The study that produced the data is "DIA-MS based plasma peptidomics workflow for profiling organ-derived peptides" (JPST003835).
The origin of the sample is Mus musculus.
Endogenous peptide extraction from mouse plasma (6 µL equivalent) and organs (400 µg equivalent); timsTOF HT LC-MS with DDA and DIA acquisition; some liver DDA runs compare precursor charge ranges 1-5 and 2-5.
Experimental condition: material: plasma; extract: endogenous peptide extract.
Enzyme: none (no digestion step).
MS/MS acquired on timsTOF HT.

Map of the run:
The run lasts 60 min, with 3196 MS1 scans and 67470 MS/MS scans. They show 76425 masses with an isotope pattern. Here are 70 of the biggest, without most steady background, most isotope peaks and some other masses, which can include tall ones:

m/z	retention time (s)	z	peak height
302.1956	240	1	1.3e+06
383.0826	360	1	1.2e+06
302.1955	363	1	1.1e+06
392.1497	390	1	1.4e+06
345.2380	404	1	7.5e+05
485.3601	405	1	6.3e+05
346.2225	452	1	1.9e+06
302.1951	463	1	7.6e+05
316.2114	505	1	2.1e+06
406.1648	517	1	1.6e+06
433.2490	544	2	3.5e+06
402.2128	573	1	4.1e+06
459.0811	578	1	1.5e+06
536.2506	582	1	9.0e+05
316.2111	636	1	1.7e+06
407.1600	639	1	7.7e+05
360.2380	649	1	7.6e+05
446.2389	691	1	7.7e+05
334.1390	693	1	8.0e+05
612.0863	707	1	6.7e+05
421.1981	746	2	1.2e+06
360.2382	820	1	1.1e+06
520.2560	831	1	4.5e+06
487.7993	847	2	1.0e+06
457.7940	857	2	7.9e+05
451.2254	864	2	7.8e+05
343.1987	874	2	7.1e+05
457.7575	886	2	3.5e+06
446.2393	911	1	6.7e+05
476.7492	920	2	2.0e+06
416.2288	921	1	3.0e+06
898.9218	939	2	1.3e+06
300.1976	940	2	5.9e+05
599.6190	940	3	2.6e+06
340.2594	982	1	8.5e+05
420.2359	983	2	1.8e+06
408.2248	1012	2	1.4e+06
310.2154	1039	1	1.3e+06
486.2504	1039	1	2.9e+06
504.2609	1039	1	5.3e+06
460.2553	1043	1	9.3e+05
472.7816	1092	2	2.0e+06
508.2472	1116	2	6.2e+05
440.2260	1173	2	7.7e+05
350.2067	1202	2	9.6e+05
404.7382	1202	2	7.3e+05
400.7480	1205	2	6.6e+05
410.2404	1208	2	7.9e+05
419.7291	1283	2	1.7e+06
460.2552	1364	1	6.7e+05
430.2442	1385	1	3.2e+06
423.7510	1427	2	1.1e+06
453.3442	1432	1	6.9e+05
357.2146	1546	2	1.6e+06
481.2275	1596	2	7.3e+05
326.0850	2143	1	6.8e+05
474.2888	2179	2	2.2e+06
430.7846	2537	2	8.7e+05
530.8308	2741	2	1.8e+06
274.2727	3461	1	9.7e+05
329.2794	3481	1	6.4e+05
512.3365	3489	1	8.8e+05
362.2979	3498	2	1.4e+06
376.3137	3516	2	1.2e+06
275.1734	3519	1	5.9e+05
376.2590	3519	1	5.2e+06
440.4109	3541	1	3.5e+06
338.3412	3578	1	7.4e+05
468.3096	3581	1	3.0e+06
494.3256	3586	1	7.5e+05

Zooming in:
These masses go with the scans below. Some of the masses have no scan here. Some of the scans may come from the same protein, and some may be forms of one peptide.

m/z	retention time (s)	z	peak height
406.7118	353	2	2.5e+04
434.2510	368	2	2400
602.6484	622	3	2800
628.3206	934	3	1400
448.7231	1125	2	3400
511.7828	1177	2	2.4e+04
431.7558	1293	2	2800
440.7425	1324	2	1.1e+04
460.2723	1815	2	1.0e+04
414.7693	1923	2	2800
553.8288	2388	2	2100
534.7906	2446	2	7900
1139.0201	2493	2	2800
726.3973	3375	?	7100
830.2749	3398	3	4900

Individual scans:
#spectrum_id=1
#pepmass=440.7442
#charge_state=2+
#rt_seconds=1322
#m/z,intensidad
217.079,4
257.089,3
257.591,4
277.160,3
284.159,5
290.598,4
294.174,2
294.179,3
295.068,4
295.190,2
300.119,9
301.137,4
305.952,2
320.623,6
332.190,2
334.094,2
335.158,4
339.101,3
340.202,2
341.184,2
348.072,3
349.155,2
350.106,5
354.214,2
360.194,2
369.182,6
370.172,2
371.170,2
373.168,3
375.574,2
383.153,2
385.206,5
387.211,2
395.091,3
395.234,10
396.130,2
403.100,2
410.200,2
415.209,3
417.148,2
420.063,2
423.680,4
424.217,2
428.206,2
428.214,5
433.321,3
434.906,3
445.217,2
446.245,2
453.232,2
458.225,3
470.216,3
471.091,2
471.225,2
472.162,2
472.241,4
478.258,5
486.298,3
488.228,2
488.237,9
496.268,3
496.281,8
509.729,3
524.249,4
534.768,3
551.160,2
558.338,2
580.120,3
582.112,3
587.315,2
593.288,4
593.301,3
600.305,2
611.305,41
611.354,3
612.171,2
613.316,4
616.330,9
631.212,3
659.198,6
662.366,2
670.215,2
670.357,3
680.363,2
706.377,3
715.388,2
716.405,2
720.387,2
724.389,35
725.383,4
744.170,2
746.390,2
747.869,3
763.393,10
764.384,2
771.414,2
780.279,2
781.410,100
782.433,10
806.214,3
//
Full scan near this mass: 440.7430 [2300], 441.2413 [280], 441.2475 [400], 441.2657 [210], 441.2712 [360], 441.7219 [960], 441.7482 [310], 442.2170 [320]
Top candidate: VGLDTTKF
Confidence in the match: 99%
Protein: Hydroxyacyl-coenzyme A dehydrogenase, mitochondrial (Hadh, Q61425)
Peak annotations:
y2: 294.18
b4: 385.21
y3: 395.23
y4-H2O: 478.26
y4: 496.28
b6: 587.32
y5-H2O: 593.29
y5: 611.31
y6-H2O: 706.38
b7: 715.39
y6: 724.39
y7-H2O: 763.39
y7-NH3: 764.38
y7: 781.41

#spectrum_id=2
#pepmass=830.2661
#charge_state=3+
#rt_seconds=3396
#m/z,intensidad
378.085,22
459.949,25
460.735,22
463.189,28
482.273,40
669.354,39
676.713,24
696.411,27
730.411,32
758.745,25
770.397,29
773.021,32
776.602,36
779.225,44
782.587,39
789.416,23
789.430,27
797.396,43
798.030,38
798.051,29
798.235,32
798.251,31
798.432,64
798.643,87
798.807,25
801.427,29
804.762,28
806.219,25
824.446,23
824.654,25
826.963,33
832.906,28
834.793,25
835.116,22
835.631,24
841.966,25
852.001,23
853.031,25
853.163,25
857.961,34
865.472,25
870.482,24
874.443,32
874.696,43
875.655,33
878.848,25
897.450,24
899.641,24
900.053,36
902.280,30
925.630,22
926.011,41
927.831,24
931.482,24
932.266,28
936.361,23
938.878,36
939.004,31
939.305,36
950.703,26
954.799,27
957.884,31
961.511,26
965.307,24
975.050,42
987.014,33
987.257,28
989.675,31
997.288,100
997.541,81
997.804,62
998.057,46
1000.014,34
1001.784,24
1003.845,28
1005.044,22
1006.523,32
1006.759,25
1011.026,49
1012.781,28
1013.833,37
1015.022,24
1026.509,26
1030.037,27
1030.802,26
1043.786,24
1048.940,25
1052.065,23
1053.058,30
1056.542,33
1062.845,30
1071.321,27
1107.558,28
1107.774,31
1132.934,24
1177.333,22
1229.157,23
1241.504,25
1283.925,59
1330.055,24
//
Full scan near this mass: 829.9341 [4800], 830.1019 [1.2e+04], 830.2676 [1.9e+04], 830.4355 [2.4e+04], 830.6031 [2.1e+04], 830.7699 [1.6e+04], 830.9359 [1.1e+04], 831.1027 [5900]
Top candidate: unassigned

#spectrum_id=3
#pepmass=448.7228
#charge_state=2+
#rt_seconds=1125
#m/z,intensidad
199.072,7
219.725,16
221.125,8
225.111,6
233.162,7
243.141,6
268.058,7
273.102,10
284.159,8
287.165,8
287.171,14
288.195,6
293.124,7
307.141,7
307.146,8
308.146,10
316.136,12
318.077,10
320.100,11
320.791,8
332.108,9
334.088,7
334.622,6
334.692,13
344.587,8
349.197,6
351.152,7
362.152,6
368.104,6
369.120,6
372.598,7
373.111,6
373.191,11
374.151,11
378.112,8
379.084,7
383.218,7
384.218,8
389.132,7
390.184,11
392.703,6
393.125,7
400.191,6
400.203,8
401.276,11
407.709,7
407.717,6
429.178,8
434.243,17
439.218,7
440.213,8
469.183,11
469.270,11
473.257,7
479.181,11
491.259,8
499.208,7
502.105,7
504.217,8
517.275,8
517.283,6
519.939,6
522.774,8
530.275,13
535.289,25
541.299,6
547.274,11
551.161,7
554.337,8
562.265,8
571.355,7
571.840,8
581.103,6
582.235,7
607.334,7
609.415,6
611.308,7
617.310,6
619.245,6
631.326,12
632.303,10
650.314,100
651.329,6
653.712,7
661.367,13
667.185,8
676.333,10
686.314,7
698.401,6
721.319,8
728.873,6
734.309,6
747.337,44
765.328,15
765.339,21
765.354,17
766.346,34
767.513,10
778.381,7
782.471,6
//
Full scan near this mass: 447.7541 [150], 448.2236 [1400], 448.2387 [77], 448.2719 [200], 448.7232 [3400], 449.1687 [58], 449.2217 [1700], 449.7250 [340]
Top candidate: KGTFTDDL
Confidence in the match: 80%
Lower-ranked matches: something unlisted [20%]
Protein: Serine/threonine-protein kinase WNK1 (Wnk1, P83741) (or a close relative), if the peptide is right
Peak annotations:
b3: 287.17
TDD internal: 332.11
y3: 362.15
b4: 434.24
prec-NH3++: 440.21
b5-H2O: 517.28
b5: 535.29
b6-H2O: 632.30
b6: 650.31
b7-H2O: 747.34
b7: 765.34

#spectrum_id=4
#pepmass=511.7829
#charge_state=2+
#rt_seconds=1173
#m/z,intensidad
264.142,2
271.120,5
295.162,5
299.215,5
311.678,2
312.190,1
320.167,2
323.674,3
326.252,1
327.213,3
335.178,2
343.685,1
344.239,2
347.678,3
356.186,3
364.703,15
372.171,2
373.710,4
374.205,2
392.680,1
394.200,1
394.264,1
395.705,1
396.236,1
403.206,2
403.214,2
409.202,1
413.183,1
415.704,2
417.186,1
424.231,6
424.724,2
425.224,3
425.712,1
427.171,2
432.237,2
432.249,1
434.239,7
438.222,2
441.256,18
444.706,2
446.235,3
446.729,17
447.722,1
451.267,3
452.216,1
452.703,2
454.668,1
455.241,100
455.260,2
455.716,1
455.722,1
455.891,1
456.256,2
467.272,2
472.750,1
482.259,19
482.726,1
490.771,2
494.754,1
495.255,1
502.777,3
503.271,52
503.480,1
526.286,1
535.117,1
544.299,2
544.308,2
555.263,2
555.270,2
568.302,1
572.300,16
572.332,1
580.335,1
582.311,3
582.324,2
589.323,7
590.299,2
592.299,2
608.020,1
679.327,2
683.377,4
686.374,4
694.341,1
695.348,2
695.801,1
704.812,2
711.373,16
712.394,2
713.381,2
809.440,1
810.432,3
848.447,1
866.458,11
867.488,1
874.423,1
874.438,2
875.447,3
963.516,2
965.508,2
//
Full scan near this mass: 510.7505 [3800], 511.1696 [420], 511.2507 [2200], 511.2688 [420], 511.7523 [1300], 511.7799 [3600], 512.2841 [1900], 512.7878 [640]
Top candidate: RGINMRYL
Confidence in the match: 99%
Protein: Clustered mitochondria protein homolog (Cluh, Q5SW19)
Peak annotations:
y2: 295.16
a3: 299.22
b3: 327.21
b6-NH3++: 356.19
b6++: 364.70
b4-NH3: 424.23
y7-NH3++: 425.22
y3-NH3: 434.24
b4: 441.26
b7++: 446.24
y3: 451.27
prec-H2O++: 502.78
prec-NH3++: 503.27
a5: 544.30
b5-NH3: 555.27
b5: 572.30
y4: 582.31
y5-NH3: 679.33
b6-NH3: 711.37
y6: 809.44
y7: 866.46
b7-NH3: 874.44

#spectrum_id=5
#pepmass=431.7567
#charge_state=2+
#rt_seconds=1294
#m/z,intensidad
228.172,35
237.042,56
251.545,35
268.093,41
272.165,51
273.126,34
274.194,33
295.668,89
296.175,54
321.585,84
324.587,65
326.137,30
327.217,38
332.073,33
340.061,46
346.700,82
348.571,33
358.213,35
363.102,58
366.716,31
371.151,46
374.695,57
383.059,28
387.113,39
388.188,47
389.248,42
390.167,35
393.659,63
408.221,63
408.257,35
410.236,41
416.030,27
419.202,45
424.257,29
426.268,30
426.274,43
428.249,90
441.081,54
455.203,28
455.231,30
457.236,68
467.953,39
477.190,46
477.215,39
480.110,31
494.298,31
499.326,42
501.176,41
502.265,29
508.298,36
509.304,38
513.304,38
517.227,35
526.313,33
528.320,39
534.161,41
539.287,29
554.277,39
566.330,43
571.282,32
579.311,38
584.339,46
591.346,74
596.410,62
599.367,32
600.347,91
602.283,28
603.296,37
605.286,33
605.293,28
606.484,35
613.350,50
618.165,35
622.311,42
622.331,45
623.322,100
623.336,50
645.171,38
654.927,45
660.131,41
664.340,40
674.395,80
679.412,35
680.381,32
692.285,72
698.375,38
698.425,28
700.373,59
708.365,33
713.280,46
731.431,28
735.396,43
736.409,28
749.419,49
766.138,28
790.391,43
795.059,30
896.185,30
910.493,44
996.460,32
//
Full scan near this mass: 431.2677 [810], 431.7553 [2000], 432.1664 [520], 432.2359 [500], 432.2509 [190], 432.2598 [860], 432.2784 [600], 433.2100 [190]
Top candidate: LGTGIAAFL
Confidence in the match: 20%
Lower-ranked matches: GIIAASAFI [10%]; something unlisted [70%]
Another sequence also explains some of the peaks.
Protein: Solute carrier organic anion transporter family member 4A1 (Slco4a1, Q8K078), if the peptide is right
Peak annotations under the best match:
b3: 272.17
b5-H2O: 424.26
b6: 513.30
b7-H2O: 566.33
b7: 584.34
y6: 591.35
y7-H2O: 674.40
y8: 749.42

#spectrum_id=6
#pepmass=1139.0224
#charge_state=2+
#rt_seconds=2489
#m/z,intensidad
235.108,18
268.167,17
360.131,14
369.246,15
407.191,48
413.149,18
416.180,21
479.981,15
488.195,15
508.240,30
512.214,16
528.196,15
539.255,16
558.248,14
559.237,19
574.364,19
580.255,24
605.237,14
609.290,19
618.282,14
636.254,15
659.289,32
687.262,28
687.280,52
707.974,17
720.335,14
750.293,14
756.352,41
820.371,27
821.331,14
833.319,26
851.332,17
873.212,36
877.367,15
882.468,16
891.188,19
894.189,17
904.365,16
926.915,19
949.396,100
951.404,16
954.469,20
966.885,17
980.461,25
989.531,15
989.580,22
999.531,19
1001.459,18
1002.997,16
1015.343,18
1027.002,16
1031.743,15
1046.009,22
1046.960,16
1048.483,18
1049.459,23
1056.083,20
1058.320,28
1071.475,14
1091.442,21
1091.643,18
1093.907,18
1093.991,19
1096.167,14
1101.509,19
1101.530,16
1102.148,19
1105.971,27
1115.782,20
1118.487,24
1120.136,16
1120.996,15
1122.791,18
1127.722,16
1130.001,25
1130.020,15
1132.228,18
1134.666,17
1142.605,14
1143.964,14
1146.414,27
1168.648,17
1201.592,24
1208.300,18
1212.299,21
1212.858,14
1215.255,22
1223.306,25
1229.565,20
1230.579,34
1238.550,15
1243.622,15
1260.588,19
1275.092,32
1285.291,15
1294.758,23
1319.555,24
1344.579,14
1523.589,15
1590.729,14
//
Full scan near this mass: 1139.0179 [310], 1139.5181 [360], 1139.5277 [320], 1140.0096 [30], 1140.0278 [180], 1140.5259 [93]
Top candidate: unknown

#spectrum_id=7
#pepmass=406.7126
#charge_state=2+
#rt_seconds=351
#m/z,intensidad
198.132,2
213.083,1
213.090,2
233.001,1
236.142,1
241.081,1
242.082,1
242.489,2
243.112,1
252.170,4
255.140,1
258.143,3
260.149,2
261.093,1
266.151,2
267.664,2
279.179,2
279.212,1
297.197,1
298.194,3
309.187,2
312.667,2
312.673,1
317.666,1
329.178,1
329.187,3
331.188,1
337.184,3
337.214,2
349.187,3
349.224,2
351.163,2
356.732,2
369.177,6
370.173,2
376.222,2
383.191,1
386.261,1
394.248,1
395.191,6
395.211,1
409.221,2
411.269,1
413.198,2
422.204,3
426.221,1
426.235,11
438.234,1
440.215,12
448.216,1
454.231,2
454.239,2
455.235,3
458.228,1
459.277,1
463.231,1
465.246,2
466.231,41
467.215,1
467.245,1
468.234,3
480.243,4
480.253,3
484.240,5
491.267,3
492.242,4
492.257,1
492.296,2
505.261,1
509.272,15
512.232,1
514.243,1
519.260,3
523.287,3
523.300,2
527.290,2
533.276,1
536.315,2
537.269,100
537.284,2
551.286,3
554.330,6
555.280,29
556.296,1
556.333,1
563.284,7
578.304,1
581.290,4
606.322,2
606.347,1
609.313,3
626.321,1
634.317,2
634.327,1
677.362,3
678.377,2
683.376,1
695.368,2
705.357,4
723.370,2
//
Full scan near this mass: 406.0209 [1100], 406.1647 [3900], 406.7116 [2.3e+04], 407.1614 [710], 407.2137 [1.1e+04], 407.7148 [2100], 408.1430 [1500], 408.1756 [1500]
Top candidate: EEKPAPAA
Confidence in the match: 90%
Peak annotations:
b2-H2O: 241.08
y3: 258.14
PAP internal: 266.15
b6-H2O++: 317.67
y4: 329.18
b3-H2O: 369.18
KPAP internal: 394.25
y5: 426.24
b4-H2O: 466.23
b4-NH3: 467.22
b4: 484.24
b5-H2O: 537.27
y6: 554.33
b5: 555.28
b6-H2O: 634.32
y7: 683.38
a7: 695.37
b7-H2O: 705.36
b7: 723.37

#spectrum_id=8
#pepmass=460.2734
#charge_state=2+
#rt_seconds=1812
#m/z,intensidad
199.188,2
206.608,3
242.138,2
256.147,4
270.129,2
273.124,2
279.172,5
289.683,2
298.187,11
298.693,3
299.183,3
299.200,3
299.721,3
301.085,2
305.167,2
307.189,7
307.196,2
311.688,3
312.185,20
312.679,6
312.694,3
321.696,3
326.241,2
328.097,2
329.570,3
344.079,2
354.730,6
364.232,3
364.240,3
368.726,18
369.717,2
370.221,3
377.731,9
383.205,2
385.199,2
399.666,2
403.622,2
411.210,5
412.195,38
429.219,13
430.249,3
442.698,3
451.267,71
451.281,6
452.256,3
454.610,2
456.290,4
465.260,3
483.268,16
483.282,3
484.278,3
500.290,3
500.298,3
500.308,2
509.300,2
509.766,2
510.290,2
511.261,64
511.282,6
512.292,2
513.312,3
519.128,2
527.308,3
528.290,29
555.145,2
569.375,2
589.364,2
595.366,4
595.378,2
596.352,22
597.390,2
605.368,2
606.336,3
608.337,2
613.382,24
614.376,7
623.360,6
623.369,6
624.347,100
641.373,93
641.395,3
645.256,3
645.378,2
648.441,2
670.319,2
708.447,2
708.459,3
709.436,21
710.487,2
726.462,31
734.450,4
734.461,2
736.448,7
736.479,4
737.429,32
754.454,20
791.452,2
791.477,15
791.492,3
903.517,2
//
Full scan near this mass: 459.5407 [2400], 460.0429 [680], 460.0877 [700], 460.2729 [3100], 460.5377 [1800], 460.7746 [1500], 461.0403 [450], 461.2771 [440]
Top candidate: QGSRVLIF
Confidence in the match: 99%
Protein: SWI/SNF-related matrix-associated actin-dependent regulator of chromatin subfamily A member 5 (Smarca5, Q91ZW3) (or a close relative)
Peak annotations:
b3: 273.12
y2: 279.17
b6-H2O++: 312.19
b6-NH3++: 312.68
VLI internal: 326.24
b7-H2O++: 368.73
b7++: 377.73
b4-H2O: 411.21
b4-NH3: 412.20
b4: 429.22
prec-H2O++: 451.27
SRVL internal: 456.29
a5: 500.29
b5-NH3: 511.26
b5: 528.29
a6: 613.38
b6-H2O: 623.36
b6-NH3: 624.35
b6: 641.37
a7: 726.46
y6: 734.46
b7-H2O: 736.45
b7-NH3: 737.43
b7: 754.45
y7: 791.48

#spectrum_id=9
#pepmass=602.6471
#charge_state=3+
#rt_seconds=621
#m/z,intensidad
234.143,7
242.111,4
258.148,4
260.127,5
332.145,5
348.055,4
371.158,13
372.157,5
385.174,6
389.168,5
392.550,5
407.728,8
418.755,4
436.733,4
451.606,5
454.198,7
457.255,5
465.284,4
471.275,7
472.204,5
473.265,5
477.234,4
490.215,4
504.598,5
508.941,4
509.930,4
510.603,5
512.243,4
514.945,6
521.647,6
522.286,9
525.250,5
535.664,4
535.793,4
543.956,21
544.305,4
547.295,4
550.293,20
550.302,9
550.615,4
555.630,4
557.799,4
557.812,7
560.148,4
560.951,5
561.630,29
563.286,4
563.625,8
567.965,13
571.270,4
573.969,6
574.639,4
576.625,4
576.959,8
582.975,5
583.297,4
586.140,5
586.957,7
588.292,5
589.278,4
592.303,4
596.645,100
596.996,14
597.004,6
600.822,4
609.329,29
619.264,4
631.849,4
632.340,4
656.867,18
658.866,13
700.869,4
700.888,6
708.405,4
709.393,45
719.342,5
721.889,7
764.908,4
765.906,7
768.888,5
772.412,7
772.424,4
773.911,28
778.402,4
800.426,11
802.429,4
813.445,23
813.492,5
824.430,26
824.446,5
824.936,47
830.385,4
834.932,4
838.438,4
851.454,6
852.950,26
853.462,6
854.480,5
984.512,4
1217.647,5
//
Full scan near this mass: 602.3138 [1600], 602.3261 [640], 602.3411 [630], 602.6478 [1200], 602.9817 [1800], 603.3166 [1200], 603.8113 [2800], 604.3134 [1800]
Top candidate: TGTETVFEKPKEGPAKS
Confidence in the match: 99%
Protein: Musculoskeletal embryonic nuclear protein 1 (Mustn1, Q99JI1)
Peak annotations:
y2: 234.14
b3-H2O: 242.11
b3: 260.13
TET internal: 332.15
b4-H2O: 371.16
b4: 389.17
y9++: 471.28
b5-H2O: 472.20
ETVF internal: 477.23
b5: 490.22
y10++: 535.79
b6-H2O: 571.27
y6: 588.29
b6: 589.28
prec-H2O+++: 596.65
b11-H2O++: 600.82
y11++: 609.33
y12++: 658.87
y13-NH3++: 700.87
y13++: 709.39
y14-H2O++: 764.91
y14++: 773.91
y8: 813.45
y15++: 824.43
y15++ isotope: 824.94
y16++: 852.95
y11: 1217.65

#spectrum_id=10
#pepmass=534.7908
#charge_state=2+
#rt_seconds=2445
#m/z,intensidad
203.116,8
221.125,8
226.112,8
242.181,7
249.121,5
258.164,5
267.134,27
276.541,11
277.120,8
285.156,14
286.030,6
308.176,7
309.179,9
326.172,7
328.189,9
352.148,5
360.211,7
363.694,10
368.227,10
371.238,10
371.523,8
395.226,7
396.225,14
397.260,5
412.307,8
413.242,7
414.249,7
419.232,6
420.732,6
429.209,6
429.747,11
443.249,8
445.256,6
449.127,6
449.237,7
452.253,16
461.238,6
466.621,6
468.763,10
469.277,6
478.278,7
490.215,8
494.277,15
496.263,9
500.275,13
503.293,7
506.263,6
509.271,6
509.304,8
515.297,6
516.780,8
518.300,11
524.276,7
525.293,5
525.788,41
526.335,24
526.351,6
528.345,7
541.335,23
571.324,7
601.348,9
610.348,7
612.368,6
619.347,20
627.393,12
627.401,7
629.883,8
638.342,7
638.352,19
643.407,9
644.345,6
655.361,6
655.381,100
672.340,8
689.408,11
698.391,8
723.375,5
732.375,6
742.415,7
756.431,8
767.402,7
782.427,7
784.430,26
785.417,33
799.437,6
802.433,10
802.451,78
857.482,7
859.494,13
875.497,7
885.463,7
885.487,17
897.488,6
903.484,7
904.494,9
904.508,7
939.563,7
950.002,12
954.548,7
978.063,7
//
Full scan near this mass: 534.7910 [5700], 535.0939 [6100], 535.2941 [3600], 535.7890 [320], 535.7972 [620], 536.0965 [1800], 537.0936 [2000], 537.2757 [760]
Top candidate: NGLKIEFTF
Confidence in the match: 99%
Protein: AP-1 complex subunit gamma-1 (Ap1g1, P22892)
Peak annotations:
y2-H2O: 249.12
y2: 267.13
EF internal: 277.12
b3: 285.16
b6++: 328.19
b4-NH3: 396.23
b8-H2O++: 443.25
b8++: 452.25
y8-H2O++: 468.76
b5-NH3: 509.30
KIEF internal: 518.30
prec-H2O++: 525.79
b5: 526.34
b6-NH3: 638.35
b6: 655.38
y6-NH3: 767.40
y6: 784.43
b7-NH3: 785.42
b7: 802.45
a8: 875.50
b8-H2O: 885.49
b8: 903.48
y8: 954.55

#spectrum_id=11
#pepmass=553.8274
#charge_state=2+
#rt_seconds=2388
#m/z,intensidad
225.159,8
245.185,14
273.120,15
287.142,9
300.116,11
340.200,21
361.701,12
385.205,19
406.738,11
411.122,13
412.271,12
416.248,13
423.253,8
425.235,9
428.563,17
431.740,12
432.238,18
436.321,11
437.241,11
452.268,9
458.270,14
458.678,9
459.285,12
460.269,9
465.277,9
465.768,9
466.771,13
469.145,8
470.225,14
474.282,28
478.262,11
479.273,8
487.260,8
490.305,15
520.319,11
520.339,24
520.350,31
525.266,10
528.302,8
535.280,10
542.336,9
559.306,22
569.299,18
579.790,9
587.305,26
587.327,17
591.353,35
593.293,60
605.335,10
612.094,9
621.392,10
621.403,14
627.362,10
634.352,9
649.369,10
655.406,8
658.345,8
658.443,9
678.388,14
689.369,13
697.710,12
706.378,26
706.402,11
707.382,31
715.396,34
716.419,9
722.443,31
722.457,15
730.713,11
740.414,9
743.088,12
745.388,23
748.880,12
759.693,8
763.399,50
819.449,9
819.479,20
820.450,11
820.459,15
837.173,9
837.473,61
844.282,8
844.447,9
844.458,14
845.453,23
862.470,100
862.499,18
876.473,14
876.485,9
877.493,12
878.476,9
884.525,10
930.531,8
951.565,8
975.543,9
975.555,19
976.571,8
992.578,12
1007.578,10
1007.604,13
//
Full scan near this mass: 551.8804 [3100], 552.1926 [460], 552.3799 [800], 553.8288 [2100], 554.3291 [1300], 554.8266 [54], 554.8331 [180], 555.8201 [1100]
Against scan 1, this peptide measures about 226.17 Da heavier. Recurring here: that scan's b4, b6 and b7. Shifted by that mass: scan 1's y2 to 520.35 (y4 here), y3 to 621.39 (y5 here), y4 to 722.44 (y6 here), y5 to 837.47 (y7 here), y7 to 1007.58 (y9 here).
Top candidate: VGLDTTKFIL
Confidence in the match: 99%
Protein: Hydroxyacyl-coenzyme A dehydrogenase, mitochondrial (Hadh, Q61425)
Peak annotations:
y2: 245.19
b4: 385.21
b8++: 431.74
y8-H2O++: 466.77
b9-H2O++: 479.27
TKFI internal: 490.31
y4: 520.35
a6: 559.31
b6-H2O: 569.30
b6: 587.31
y5: 621.39
b7: 715.40
y6: 722.44
y7-H2O: 819.45
y7-NH3: 820.45
y7: 837.47
b8-H2O: 844.46
b8-NH3: 845.45
b8: 862.47
b9: 975.56
y9: 1007.58

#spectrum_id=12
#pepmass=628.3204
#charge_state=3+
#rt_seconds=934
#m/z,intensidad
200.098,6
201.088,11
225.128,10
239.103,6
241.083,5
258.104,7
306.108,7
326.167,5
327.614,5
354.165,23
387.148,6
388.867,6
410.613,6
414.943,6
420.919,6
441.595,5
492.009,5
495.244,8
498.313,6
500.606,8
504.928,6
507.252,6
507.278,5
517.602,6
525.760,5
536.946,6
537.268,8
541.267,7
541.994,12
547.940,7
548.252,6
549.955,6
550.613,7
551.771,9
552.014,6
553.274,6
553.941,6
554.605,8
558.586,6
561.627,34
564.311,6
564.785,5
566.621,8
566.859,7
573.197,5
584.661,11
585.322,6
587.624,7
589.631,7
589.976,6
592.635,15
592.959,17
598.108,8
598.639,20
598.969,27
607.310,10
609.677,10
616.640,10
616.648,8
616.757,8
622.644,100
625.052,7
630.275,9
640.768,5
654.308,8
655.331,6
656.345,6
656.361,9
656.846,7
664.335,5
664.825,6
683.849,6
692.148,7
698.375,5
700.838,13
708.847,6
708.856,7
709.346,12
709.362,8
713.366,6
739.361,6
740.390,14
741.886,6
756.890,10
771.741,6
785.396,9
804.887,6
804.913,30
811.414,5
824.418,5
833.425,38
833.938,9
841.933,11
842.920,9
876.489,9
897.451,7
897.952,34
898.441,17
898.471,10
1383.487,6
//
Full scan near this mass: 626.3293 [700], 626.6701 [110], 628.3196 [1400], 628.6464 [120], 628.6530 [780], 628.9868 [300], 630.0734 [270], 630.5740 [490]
Top candidate: (pyro)-QLELGKETKKDPEEGQA
Confidence in the match: 99%
Protein: Alpha-1-acid glycoprotein 1 (Orm1, Q60590)
Peak annotations:
y2-NH3: 201.09
b2: 225.13
a3: 326.17
b3: 354.17
y4-NH3: 387.15
b5-NH3: 507.25
y10++: 551.77
prec-NH3+++: 622.64
y6: 630.28
y13++: 708.86
y13++ isotope: 709.36
b13++: 740.39
y14-NH3++: 756.89
b14++: 804.91
b15-H2O++: 824.42
b15++: 833.43
b16++: 897.45

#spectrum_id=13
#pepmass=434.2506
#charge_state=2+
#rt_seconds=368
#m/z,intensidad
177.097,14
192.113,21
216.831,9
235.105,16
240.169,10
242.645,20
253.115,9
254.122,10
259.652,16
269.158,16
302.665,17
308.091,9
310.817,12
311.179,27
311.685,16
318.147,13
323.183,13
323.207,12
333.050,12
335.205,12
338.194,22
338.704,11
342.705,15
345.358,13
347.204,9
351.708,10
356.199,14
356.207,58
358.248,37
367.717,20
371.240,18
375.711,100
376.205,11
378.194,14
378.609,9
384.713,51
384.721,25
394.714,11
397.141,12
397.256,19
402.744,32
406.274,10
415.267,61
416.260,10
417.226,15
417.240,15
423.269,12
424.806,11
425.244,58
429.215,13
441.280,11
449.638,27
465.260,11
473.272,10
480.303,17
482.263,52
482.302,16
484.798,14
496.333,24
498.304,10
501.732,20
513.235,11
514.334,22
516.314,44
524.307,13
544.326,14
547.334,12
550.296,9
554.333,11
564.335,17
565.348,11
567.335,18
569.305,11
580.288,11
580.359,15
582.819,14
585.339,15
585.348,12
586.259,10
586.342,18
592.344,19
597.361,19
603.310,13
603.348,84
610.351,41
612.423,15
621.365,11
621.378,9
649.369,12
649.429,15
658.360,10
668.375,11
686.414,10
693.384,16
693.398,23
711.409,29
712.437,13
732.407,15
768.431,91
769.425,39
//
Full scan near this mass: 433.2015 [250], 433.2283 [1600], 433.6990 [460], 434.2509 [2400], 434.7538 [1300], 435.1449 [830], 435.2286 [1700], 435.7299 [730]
Top candidate: VGTKKTSF
Confidence in the match: 99%
Protein: Eukaryotic translation initiation factor 2 subunit 2 (Eif2s2, Q99L45)
Peak annotations:
y2-H2O: 235.11
y2: 253.12
b7-H2O++: 342.71
y6-H2O++: 347.20
b7++: 351.71
y6++: 356.21
y7-H2O++: 375.71
y7-NH3++: 376.21
y7++: 384.71
GTKK internal: 415.27
prec-H2O++: 425.24
y4: 482.26
b5-H2O: 496.33
b5: 514.33
y5-H2O: 592.34
b6-H2O: 597.36
y5: 610.35
y6-H2O: 693.40
y6: 711.41
y7: 768.43

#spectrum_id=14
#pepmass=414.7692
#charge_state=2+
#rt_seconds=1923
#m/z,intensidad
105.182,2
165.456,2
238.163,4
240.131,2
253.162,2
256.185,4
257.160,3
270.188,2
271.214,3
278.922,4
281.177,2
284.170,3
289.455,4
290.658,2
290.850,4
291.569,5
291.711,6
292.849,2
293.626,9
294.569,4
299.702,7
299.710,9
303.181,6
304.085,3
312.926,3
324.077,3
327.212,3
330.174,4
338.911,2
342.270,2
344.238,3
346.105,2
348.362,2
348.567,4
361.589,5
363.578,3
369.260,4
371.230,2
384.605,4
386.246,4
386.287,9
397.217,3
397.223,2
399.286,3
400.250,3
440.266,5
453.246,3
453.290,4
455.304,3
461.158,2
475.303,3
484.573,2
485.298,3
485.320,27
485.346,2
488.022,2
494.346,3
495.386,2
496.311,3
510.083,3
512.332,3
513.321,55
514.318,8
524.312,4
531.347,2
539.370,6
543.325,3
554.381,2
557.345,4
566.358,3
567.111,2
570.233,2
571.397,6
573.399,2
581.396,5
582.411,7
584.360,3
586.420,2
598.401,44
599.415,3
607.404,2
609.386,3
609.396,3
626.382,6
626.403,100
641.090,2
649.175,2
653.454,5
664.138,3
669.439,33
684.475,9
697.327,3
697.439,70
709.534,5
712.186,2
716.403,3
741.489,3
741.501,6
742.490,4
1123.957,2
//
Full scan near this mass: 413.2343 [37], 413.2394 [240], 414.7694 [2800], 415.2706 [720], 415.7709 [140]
Top candidate: SGLRVLAI
Confidence in the match: 95%
Protein: AP-1 complex subunit gamma-1 (Ap1g1, P22892)
Peak annotations:
b3-H2O: 240.13
b5++: 257.16
LRV internal: 369.26
b4-NH3: 397.22
a5: 485.32
b5: 513.32
y5: 571.40
b6: 626.40
a7: 669.44
y6: 684.48
b7: 697.44
y7: 741.50

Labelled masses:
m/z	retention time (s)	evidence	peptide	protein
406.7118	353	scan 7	EEKPAPAA	-
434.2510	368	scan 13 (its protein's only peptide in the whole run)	VGTKKTSF	Eif2s2 (rests on one peptide)
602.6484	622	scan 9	TGTETVFEKPKEGPAKS	Mustn1
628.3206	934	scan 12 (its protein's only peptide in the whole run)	(pyro)-QLELGKETKKDPEEGQA	Orm1 (rests on one peptide)
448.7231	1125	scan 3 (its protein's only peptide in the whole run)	KGTFTDDL (uncertain)	Wnk1 (or a close relative), if the peptide is right (rests on one peptide)
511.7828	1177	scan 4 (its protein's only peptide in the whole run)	RGINMRYL	Cluh (rests on one peptide)
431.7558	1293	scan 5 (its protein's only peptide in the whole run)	LGTGIAAFL (only a guess)	Slco4a1, if the peptide is right (rests on one peptide)
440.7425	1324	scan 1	VGLDTTKF	Hadh
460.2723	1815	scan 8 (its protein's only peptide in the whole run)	QGSRVLIF	Smarca5 (or a close relative) (rests on one peptide)
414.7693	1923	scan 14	SGLRVLAI	Ap1g1
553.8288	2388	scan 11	VGLDTTKFIL	Hadh
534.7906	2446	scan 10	NGLKIEFTF	Ap1g1
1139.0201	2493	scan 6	unknown	-
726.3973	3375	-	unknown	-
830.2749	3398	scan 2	unknown	-

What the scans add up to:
- Scans 1 and 11: 2 peptides of Hydroxyacyl-coenzyme A dehydrogenase, mitochondrial (Hadh, Q61425). These scans cover residues 265-274 of its 314 residues.
- Scans 10 and 14: 2 peptides of AP-1 complex subunit gamma-1 (Ap1g1, P22892). These scans cover residues 303-310 and 713-721 of its 822 residues.